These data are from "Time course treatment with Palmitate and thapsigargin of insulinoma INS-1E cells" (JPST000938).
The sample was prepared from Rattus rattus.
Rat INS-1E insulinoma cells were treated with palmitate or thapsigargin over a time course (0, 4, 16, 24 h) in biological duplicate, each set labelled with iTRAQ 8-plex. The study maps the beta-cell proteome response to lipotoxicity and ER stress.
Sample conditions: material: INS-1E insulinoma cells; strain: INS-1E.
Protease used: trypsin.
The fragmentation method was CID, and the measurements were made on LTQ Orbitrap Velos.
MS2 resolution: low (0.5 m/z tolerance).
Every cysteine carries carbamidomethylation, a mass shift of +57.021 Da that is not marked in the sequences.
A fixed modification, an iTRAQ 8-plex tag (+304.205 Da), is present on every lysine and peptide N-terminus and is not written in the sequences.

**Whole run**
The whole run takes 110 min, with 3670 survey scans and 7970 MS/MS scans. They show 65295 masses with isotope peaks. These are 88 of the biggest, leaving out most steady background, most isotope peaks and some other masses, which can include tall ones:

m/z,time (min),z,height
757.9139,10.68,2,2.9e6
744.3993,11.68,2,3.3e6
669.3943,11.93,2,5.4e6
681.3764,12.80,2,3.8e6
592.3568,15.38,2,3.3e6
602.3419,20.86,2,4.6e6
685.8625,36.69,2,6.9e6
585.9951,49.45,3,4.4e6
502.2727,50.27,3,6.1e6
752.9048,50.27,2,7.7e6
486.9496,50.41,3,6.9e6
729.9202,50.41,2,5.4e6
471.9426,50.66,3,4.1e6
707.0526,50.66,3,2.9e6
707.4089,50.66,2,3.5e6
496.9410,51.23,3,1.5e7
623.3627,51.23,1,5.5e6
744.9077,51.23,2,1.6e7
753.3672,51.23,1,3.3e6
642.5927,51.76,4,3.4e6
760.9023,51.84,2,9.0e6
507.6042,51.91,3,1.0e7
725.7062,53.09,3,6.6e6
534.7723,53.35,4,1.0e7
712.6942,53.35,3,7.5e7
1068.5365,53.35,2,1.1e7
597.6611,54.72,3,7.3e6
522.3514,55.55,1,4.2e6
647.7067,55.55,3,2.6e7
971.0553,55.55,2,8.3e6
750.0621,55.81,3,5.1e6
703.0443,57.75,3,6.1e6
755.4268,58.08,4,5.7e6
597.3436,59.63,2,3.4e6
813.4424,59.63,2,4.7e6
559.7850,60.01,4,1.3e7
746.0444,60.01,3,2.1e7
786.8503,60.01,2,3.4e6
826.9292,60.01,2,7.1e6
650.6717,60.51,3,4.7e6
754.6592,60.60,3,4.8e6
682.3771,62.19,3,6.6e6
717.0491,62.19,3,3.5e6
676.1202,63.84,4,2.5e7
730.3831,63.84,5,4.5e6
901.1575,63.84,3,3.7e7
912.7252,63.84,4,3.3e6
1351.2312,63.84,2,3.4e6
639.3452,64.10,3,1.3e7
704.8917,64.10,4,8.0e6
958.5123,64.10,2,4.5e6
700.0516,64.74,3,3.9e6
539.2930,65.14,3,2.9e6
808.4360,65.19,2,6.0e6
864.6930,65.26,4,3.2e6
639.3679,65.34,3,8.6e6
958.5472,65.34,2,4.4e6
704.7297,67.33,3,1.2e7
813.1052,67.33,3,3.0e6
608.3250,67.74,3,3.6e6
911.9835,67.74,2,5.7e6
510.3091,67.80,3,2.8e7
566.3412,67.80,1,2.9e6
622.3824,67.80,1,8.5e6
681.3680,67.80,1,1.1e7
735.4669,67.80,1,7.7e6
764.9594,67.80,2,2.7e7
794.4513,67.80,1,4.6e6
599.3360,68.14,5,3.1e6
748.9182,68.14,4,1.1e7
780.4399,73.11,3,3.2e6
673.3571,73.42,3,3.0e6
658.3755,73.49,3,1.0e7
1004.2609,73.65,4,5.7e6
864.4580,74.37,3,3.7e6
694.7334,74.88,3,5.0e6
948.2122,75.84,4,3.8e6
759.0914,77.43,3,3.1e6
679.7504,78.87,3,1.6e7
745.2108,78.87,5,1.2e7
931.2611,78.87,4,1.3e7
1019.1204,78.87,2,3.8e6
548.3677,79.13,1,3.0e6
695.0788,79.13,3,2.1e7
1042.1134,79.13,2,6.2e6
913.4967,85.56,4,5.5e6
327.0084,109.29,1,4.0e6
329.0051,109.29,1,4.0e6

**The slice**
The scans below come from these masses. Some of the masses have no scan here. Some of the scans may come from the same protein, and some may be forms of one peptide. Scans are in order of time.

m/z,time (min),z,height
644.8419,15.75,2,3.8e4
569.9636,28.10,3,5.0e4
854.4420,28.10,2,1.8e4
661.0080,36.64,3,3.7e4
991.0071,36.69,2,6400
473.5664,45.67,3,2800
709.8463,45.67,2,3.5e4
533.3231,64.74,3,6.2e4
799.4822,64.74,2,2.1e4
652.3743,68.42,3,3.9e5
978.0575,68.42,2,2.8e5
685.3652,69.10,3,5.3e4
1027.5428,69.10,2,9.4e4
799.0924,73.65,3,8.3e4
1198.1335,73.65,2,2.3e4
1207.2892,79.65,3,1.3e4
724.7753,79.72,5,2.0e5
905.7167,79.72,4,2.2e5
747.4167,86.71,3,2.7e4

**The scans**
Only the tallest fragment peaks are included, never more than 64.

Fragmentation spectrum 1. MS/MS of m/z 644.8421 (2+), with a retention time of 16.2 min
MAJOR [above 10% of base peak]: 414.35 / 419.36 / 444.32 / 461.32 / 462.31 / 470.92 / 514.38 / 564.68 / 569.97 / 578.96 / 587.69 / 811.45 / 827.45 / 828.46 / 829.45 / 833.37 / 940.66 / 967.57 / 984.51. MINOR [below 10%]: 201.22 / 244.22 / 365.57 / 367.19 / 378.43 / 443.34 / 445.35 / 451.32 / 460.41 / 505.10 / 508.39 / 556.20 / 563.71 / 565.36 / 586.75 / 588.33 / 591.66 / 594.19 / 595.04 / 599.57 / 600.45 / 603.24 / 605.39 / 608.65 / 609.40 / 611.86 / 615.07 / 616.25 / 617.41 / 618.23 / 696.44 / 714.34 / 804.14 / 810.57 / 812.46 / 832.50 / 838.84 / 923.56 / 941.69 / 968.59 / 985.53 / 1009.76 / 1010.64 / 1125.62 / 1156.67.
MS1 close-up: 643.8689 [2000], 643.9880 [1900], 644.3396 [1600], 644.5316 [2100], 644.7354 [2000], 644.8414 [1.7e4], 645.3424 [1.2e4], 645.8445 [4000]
Marked peaks: 414.35 (b5++) | 578.96 (b8++) | 461.32 (b1) | 828.46 (y8) | 827.45 (b5) | 811.45 (y8-NH3) | 514.38 (b7++) | 829.45 (y8 M+1) | 444.32 (y4-H2O) | 940.66 (b6) | 470.92 (b6++) | 462.31 (y4) | 812.46 (y8-NH3 M+1) | 616.25 (y6-H2O) | 1156.67 (b8) | 1009.76 (b7-H2O) | 941.69 (b6 M+1) | 714.34 (y7-NH3) | 244.22 (y2-H2O) | 923.56 (b6-NH3)
Peptide: RPPGDISEN (98%)
From: Transcription factor A, mitochondrial (Tfam, Q91ZW1, Rattus norvegicus)

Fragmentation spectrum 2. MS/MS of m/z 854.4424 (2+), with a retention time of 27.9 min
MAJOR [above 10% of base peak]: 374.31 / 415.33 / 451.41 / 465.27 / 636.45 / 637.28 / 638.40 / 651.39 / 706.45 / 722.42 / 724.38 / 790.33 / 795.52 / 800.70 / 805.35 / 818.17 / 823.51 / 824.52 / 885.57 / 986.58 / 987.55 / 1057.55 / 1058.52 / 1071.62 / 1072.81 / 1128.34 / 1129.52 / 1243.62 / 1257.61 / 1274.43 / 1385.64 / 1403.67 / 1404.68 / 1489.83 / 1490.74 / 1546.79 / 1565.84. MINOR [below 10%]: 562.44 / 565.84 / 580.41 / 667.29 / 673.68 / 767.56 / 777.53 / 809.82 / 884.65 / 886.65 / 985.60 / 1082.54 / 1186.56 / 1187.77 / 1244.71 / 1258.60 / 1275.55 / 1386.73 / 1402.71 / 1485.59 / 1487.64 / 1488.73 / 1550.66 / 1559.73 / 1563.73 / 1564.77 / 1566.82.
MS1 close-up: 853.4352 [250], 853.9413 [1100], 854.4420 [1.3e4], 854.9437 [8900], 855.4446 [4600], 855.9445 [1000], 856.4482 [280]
Marked peaks: 637.28 (b3) | 1071.62 (y7) | 823.51 (b5) | 1057.55 (b7) | 986.58 (b6) | 1257.61 (b9) | 1072.81 (y7 M+1) | 885.57 (y5) | 451.41 (y1) | 651.39 (y3) | 722.42 (y4) | 1243.62 (y9) | 805.35 (b5-H2O) | 987.55 (b6 M+1) | 724.38 (b4) | 638.40 (b3 M+1) | 465.27 (b1) | 824.52 (b5 M+1) | 1058.52 (b7 M+1) | 706.45 (b4-H2O) | 1244.71 (y9 M+1) | 580.41 (y2) | 562.44 (y2-H2O) | 886.65 (y5 M+1) | 1186.56 (y8) | 1258.60 (b9 M+1)
Peptide: CGDSVYAAEK (99%)
From: Cysteine and glycine-rich protein 2 (Csrp2, Q62908, Rattus norvegicus)

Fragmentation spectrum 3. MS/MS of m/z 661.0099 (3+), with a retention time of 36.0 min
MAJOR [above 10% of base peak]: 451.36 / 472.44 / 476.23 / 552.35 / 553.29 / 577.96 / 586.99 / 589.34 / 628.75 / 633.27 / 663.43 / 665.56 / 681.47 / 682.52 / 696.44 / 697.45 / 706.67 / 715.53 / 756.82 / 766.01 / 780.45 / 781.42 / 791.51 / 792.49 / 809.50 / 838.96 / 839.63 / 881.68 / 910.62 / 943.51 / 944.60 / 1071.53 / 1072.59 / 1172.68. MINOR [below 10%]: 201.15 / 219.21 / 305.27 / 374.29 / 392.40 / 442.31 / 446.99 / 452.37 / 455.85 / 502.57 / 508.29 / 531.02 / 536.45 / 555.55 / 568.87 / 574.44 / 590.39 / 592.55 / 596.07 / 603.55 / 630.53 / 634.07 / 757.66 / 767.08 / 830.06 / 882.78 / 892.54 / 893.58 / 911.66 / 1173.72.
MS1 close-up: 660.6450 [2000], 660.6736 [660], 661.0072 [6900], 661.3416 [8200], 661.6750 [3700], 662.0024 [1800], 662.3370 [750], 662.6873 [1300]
Marked peaks: 552.35 (b2 or y2) | 715.53 (b9++ or y9++) | 681.47 (y3) | 780.45 (b4) | 586.99 (b7++) | 451.36 (y1) | 1071.53 (b6) | 577.96 (b7-H2O++) | 943.51 (b5) | 766.01 (b10++) | 809.50 (y4) | 682.52 (y3 M+1) | 1072.59 (b6 M+1) | 791.51 (y4-H2O) | 1172.68 (b7) | 781.42 (b4 M+1) | 663.43 (y3-H2O) | 910.62 (y5) | 944.60 (b5 M+1) | 472.44 (b5++) | 455.85 (y5++) | 392.40 (b1) | 452.37 (y1 M+1) | 446.99 (y5-H2O++) | 592.55 (y7-H2O++) | 1173.72 (b7 M+1) | 911.66 (y5 M+1) | 892.54 (y5-H2O) | 536.45 (b6++)
Peptide: SCLDYQTQETK (99%)
From: A-kinase anchor protein 10, mitochondrial (Akap10, A0A8I6ABZ8, Rattus norvegicus)

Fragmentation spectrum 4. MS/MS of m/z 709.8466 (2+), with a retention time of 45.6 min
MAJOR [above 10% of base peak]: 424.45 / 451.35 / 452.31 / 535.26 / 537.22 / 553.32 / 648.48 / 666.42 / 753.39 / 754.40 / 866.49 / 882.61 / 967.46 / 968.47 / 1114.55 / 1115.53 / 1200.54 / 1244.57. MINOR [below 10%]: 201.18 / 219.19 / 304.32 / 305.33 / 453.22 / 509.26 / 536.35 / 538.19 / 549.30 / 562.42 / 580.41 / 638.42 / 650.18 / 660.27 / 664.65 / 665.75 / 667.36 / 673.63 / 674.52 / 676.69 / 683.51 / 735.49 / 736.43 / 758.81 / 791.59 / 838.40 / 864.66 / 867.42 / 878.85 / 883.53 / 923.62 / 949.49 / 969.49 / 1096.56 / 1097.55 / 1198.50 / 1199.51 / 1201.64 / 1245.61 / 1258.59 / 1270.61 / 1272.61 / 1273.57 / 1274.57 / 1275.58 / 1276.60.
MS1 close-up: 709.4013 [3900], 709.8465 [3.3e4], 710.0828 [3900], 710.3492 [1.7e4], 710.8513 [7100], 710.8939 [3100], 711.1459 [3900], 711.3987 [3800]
Marked peaks: 967.46 (y8) | 452.31 (b1) | 753.39 (y6) | 537.22 (y4) | 968.47 (y8 M+1) | 866.49 (y7) | 1244.57 (b8) | 666.42 (b3) | 882.61 (b5) | 424.45 (a1) | 648.48 (b3-H2O) | 754.40 (y6 M+1) | 535.26 (b2-H2O) | 553.32 (b2) | 638.42 (a3) | 867.42 (y7 M+1) | 538.19 (y4 M+1) | 1245.61 (b8 M+1) | 883.53 (b5 M+1) | 949.49 (y8-H2O) | 735.49 (b4-H2O) | 667.36 (b3 M+1) | 453.22 (b1 M+1)
Peptide: FTISESCDR (99%)
From: Transducin-like enhancer protein 4 (Tle4, Q07141, Rattus norvegicus)

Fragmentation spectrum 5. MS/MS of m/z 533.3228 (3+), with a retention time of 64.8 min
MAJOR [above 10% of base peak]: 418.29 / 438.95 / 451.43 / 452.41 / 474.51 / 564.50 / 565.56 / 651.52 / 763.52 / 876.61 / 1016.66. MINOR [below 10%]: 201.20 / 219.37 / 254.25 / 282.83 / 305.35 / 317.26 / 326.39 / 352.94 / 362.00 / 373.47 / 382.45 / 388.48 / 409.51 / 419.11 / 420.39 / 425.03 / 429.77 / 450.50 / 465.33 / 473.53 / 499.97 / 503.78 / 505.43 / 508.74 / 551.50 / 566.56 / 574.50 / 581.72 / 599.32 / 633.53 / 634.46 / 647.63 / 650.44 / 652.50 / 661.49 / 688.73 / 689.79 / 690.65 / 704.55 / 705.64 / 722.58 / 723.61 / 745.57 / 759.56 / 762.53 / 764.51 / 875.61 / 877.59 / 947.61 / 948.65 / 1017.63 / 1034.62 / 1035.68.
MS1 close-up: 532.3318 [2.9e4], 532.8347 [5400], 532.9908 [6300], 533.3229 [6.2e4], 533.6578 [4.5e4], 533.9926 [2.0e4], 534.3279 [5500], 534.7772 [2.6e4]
Marked peaks: 451.43 (y1) | 565.56 (b8-H2O++) | 474.51 (b6++) | 763.52 (b4) | 438.95 (b5++) | 651.52 (y3) | 1016.66 (b7-H2O) | 564.50 (y2) | 418.29 (b1 or y5++) | 452.41 (y1 M+1) | 876.61 (b5) | 764.51 (b4 M+1) | 1017.63 (b7-H2O M+1) | 722.58 (y4) | 704.55 (y4-H2O) | 652.50 (y3 M+1) | 947.61 (b6) | 352.94 (y4-H2O++) | 877.59 (b5 M+1) | 409.51 (y5-H2O++) | 1034.62 (b7) | 574.50 (b8++) | 373.47 (b4-H2O++) | 633.53 (y3-H2O) | 382.45 (b4++) | 326.39 (y3++) | 505.43 (a2) | 948.65 (b6 M+1) | 465.33 (b6-H2O++) | 723.61 (y4 M+1) | 705.64 (y4-H2O M+1) | 1035.68 (b7 M+1)
Peptide: IDTEIASLK (99%)
From: Coiled-coil domain-containing protein 90B, mitochondrial (Ccdc90b, Q4V897, Rattus norvegicus)

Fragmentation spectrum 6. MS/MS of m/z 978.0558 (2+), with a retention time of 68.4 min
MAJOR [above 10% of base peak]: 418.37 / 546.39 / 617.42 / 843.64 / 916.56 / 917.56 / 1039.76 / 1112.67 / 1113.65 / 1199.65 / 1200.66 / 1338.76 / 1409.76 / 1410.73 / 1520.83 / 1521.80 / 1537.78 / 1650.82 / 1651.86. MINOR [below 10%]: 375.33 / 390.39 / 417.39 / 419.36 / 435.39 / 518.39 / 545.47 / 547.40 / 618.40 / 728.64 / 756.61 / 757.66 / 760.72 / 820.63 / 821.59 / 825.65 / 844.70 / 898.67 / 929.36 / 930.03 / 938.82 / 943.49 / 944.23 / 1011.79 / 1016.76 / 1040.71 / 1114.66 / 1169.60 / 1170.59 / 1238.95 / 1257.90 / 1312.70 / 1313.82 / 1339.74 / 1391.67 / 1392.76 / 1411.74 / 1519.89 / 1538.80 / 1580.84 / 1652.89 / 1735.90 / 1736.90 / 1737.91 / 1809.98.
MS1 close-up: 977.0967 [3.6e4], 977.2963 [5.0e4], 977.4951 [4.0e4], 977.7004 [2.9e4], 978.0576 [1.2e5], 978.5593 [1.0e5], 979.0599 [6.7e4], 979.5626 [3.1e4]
Marked peaks: 1409.76 (y13) | 1410.73 (y13 M+1) | 546.39 (b2) | 1112.67 (y10) | 916.56 (y8) | 418.37 (b1) | 1520.83 (y14-NH3) | 617.42 (y5) | 1199.65 (y11) | 1113.65 (y10 M+1) | 1521.80 (y14-NH3 M+1) | 1039.76 (b7) | 843.64 (b5) | 1338.76 (b10) | 917.56 (y8 M+1) | 1200.66 (y11 M+1) | 1537.78 (y14) | 756.61 (b4) | 1339.74 (b10 M+1) | 547.40 (b2 M+1) | 1538.80 (y14 M+1) | 825.65 (b5-H2O) | 1519.89 (y14-H2O) | 1040.71 (b7 M+1) | 518.39 (a2) | 390.39 (a1) | 618.40 (y5 M+1) | 375.33 (y3) | 1312.70 (y12) | 1011.79 (a7) | 757.66 (b4 M+1) | 728.64 (a4) | 1313.82 (y12 M+1) | 419.36 (b1 M+1) | 1580.84 (b12) | 844.70 (b5 M+1)
Peptide: LQPLSPVPSDIEISR (99%)
From: Monofunctional C1-tetrahydrofolate synthase, mitochondrial (Mthfd1l, B2GUZ3, Rattus norvegicus)

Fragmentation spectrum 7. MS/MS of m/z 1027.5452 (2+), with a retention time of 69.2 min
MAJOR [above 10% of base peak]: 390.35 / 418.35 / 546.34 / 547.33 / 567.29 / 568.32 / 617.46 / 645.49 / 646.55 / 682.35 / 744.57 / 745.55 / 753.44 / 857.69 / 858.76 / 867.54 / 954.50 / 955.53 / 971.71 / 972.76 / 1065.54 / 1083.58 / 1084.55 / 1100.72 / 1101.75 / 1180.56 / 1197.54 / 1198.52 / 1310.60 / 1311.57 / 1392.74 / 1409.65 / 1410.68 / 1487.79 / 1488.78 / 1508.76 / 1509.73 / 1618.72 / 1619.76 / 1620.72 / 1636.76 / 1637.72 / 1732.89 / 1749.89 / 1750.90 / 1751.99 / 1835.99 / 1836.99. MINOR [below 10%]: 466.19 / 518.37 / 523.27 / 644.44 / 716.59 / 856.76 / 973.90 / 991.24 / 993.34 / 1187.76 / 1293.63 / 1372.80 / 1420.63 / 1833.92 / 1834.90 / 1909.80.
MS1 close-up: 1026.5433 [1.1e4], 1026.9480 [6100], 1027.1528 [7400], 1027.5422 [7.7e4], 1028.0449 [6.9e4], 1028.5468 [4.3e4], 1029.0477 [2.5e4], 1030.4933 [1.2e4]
Marked peaks: 1310.60 (y12) | 567.29 (y5) | 1409.65 (y13) | 1197.54 (y11) | 546.34 (b2) | 744.57 (b4) | 645.49 (b3) | 1636.76 (y15) | 954.50 (y9) | 1311.57 (y12 M+1) | 418.35 (b1) | 1410.68 (y13 M+1) | 1508.76 (y14) | 1487.79 (b11) | 1637.72 (y15 M+1) | 857.69 (b5) | 1619.76 (y15-NH3) | 1198.52 (y11 M+1) | 1083.58 (y10) | 1509.73 (y14 M+1) | 1100.72 (b7) | 971.71 (b6) | 1488.78 (b11 M+1) | 1620.72 (y15-NH3 M+1) | 955.53 (y9 M+1) | 617.46 (a3) | 867.54 (y8) | 568.32 (y5 M+1) | 1751.99 (b13) | 1180.56 (y11-NH3) | 972.76 (b6 M+1) | 682.35 (y6) | 547.33 (b2 M+1) | 1084.55 (y10 M+1) | 1101.75 (b7 M+1) | 745.55 (b4 M+1) | 646.55 (b3 M+1) | 1065.54 (y10-H2O) | 753.44 (y7) | 1392.74 (y13-NH3) | 390.35 (a1) | 858.76 (b5 M+1) | 1293.63 (y12-NH3) | 518.37 (a2) | 1187.76 (b8) | 716.59 (a4) | 1372.80 (b10) | 466.19 (y4)
Peptide: LQVVLNESNADTYAGR (99%)
From: Structural maintenance of chromosomes flexible hinge domain containing 1 (Smchd1, A0A8I6GAU4, Rattus norvegicus)

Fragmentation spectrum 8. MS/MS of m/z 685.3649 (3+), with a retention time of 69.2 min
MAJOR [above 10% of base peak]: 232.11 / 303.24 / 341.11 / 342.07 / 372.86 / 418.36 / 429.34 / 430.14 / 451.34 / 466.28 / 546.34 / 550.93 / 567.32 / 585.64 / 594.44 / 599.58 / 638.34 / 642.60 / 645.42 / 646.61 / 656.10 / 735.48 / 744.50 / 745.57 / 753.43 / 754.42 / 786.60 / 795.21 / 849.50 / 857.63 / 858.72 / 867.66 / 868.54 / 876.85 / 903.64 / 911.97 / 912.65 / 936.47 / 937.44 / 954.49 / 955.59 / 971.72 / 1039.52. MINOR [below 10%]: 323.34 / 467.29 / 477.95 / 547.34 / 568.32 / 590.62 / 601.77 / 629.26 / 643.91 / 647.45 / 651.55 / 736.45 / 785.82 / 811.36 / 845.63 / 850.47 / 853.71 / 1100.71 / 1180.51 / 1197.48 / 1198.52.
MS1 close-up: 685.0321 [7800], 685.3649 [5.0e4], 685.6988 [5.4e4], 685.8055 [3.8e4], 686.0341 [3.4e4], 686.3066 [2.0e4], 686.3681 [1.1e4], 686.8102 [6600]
Same neutral mass as scan 7, at another charge and at about the same time. Recurring here: scan 7's b5, b6, b7, y4, y5, y7, y9 and y11.
Marked peaks: 744.50 (b4 or b11++) | 550.93 (b7++) | 867.66 (b13-H2O++) | 645.42 (b3) | 857.63 (b5) | 795.21 (b12++) | 753.43 (y7) | 546.34 (b2) | 567.32 (y5) | 954.49 (y9) | 858.72 (b5 M+1) | 466.28 (y4) | 735.48 (b11-H2O++ or y7-H2O) | 911.97 (b14++) | 646.61 (b3 M+1) | 594.44 (b8++) | 303.24 (y3) | 971.72 (b6) | 418.36 (b1) | 955.59 (y9 M+1) | 585.64 (b8-H2O++) | 876.85 (b13++) | 936.47 (y9-H2O) | 656.10 (y12++) | 232.11 (y2) | 754.42 (y7 M+1) | 599.58 (y11++) | 642.60 (b9-H2O++) | 1100.71 (b7) | 1197.48 (y11) | 568.32 (y5 M+1) | 1180.51 (y11-NH3) | 651.55 (b9++) | 467.29 (y4 M+1) | 477.95 (y9++) | 547.34 (b2 M+1) | 1198.52 (y11 M+1)
Peptide: LQVVLNESNADTYAGR (99%)
From: Structural maintenance of chromosomes flexible hinge domain containing 1 (Smchd1, A0A8I6GAU4, Rattus norvegicus)

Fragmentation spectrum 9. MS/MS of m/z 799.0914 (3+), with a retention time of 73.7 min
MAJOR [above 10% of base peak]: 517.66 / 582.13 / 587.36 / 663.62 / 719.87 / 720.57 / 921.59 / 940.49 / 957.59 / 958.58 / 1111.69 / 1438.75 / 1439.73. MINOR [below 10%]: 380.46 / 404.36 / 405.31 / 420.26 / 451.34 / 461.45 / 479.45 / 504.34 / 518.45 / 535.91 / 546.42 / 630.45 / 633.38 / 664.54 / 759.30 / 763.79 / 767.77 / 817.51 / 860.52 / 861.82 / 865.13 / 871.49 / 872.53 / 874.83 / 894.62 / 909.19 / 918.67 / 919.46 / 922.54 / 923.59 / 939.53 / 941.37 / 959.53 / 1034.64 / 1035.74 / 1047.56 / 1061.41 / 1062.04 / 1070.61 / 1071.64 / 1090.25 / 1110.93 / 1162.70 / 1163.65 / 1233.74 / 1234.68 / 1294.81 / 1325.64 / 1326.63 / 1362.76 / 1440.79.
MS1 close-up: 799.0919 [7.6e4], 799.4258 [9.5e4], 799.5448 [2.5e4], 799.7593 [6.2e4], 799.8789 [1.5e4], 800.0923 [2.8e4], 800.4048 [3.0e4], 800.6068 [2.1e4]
Marked peaks: 663.62 (b10++) | 957.59 (y8) | 958.58 (y8 M+1) | 719.87 (b11++) | 940.49 (b15++ or y8-NH3) | 582.13 (b9++) | 1438.75 (b11) | 1439.73 (b11 M+1) | 921.59 (b7) | 479.45 (y8++) | 1070.61 (y9) | 939.53 (y8-H2O) | 1034.64 (b8) | 1071.64 (y9 M+1) | 404.36 (b1) | 535.91 (y9++) | 1162.70 (b9) | 546.42 (b3) | 1325.64 (b10) | 1326.63 (b10 M+1) | 630.45 (y5) | 860.52 (y7) | 1233.74 (y10) | 1163.65 (b9 M+1) | 405.31 (b1 M+1) | 380.46 (y6++) | 633.38 (b4)
Peptide: VAASCGAIQYIPTELDQVR (99%)
From: Eukaryotic translation initiation factor 3 subunit M (Eif3m, A6HNV6, Rattus norvegicus)

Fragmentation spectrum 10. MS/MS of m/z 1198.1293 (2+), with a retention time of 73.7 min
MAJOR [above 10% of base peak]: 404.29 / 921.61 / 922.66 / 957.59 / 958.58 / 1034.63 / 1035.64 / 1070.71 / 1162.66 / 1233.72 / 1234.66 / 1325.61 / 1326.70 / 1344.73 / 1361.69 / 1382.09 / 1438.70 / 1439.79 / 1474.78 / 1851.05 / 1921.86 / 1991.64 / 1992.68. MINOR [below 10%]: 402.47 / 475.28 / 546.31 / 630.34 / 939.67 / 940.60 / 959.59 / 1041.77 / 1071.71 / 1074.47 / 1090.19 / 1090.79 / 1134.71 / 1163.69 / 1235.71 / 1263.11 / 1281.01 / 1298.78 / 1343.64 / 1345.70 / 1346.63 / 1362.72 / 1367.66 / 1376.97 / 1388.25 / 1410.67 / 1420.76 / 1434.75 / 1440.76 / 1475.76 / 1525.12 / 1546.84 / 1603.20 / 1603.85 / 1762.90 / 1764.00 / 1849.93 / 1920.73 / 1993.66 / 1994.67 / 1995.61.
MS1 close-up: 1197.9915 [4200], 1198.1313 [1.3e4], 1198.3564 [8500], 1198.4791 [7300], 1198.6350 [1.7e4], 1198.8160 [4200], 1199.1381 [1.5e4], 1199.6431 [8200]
Same neutral mass as scan 9, in a different charge state and at about the same time. The peaks in common include scan 9's b8, b9, b10, b11, y5, y8, y9 and y10.
Marked peaks: 957.59 (y8) | 1438.70 (b11) | 958.58 (y8 M+1) | 1325.61 (b10) | 1439.79 (b11 M+1) | 1034.63 (b8) | 1326.70 (b10 M+1) | 1070.71 (y9) | 921.61 (b7) | 1851.05 (a15) | 1474.78 (y12) | 1233.72 (y10) | 1361.69 (y11) | 1234.66 (y10 M+1) | 1162.66 (b9) | 404.29 (b1) | 1344.73 (y11-NH3) | 1035.64 (b8 M+1) | 1475.76 (y12 M+1) | 1362.72 (y11 M+1) | 1345.70 (y11-NH3 M+1) | 475.28 (b2) | 546.31 (b3) | 1849.93 (y16) | 402.47 (y3) | 1163.69 (b9 M+1) | 1762.90 (y15) | 940.60 (y8-NH3) | 1764.00 (y15 M+1) | 1420.76 (b11-H2O) | 1071.71 (y9 M+1) | 630.34 (y5) | 939.67 (y8-H2O) | 1134.71 (a9) | 1343.64 (y11-H2O)
Peptide: VAASCGAIQYIPTELDQVR (99%)
From: Eukaryotic translation initiation factor 3 subunit M (Eif3m, A6HNV6, Rattus norvegicus)

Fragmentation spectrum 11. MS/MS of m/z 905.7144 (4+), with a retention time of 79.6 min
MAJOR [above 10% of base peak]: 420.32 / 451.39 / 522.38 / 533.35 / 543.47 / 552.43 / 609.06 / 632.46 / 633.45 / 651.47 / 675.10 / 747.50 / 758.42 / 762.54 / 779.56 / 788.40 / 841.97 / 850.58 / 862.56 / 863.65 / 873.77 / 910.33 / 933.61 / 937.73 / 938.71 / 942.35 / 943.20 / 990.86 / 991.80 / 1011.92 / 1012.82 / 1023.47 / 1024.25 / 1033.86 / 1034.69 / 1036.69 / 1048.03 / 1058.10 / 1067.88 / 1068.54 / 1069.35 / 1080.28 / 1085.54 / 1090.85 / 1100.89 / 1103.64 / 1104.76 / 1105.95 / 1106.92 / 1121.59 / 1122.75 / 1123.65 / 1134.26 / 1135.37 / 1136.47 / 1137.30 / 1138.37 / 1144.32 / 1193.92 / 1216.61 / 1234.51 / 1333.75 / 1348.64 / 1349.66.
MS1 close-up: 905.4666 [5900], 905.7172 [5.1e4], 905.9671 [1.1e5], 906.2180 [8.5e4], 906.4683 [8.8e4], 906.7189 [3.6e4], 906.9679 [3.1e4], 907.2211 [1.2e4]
Marked peaks: 1103.64 (b8-H2O) | 675.10 (y10++) | 1122.75 (y8) | 862.56 (b5) | 942.35 (y14++) | 522.38 (y2) | 1348.64 (y10) | 451.39 (y1) | 632.46 (b3) | 1349.66 (y10 M+1) | 1068.54 (b16++) | 1123.65 (y8 M+1) | 937.73 (y6) | 1033.86 (b25+++) | 420.32 (b1) | 651.47 (y3) | 779.56 (y4) | 747.50 (b4) | 933.61 (b6) | 1121.59 (b8) | 533.35 (b2) | 863.65 (b5 M+1) | 850.58 (y5) | 1193.92 (y18++) | 873.77 (y13++) | 1333.75 (b10) | 1011.92 (b15++) | 1023.47 (y15++) | 1144.32 (y17++) | 1216.61 (b9-H2O) | 1080.28 (y16++) | 758.42 (b17+++)
Peptide: DLVDDATSLVQLYHM[Oxidation]LHPEGQSAQEAK (99%)
From: Mitochondrial ribosomal protein S22 (Mrps22, Q0D2L2, Rattus norvegicus)

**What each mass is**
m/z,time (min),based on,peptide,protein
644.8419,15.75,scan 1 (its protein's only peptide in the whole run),RPPGDISEN,Tfam (rests on one peptide)
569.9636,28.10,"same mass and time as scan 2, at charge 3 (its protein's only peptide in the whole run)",CGDSVYAAEK,Csrp2 (rests on one peptide)
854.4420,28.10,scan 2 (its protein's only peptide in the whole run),CGDSVYAAEK,Csrp2 (rests on one peptide)
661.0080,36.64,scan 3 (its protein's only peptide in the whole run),SCLDYQTQETK,Akap10 (rests on one peptide)
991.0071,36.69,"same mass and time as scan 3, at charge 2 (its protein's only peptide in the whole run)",SCLDYQTQETK,Akap10 (rests on one peptide)
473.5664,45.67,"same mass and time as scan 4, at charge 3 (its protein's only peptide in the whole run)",FTISESCDR,Tle4 (rests on one peptide)
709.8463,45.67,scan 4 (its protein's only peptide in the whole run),FTISESCDR,Tle4 (rests on one peptide)
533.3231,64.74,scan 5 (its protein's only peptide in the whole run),IDTEIASLK,Ccdc90b (rests on one peptide)
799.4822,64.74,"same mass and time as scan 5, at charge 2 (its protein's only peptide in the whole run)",IDTEIASLK,Ccdc90b (rests on one peptide)
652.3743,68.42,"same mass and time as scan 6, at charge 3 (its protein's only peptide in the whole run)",LQPLSPVPSDIEISR,Mthfd1l (rests on one peptide)
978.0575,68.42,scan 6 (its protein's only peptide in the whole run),LQPLSPVPSDIEISR,Mthfd1l (rests on one peptide)
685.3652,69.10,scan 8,LQVVLNESNADTYAGR,Smchd1
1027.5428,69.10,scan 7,LQVVLNESNADTYAGR,Smchd1
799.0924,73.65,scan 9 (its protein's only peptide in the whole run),VAASCGAIQYIPTELDQVR,Eif3m (rests on one peptide)
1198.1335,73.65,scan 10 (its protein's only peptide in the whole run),VAASCGAIQYIPTELDQVR,Eif3m (rests on one peptide)
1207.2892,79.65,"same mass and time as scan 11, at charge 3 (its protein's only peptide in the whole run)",DLVDDATSLVQLYHM[Oxidation]LHPEGQSAQEAK,Mrps22 (rests on one peptide)
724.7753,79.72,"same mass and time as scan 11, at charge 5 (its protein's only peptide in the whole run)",DLVDDATSLVQLYHM[Oxidation]LHPEGQSAQEAK,Mrps22 (rests on one peptide)
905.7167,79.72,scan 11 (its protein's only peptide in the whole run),DLVDDATSLVQLYHM[Oxidation]LHPEGQSAQEAK,Mrps22 (rests on one peptide)
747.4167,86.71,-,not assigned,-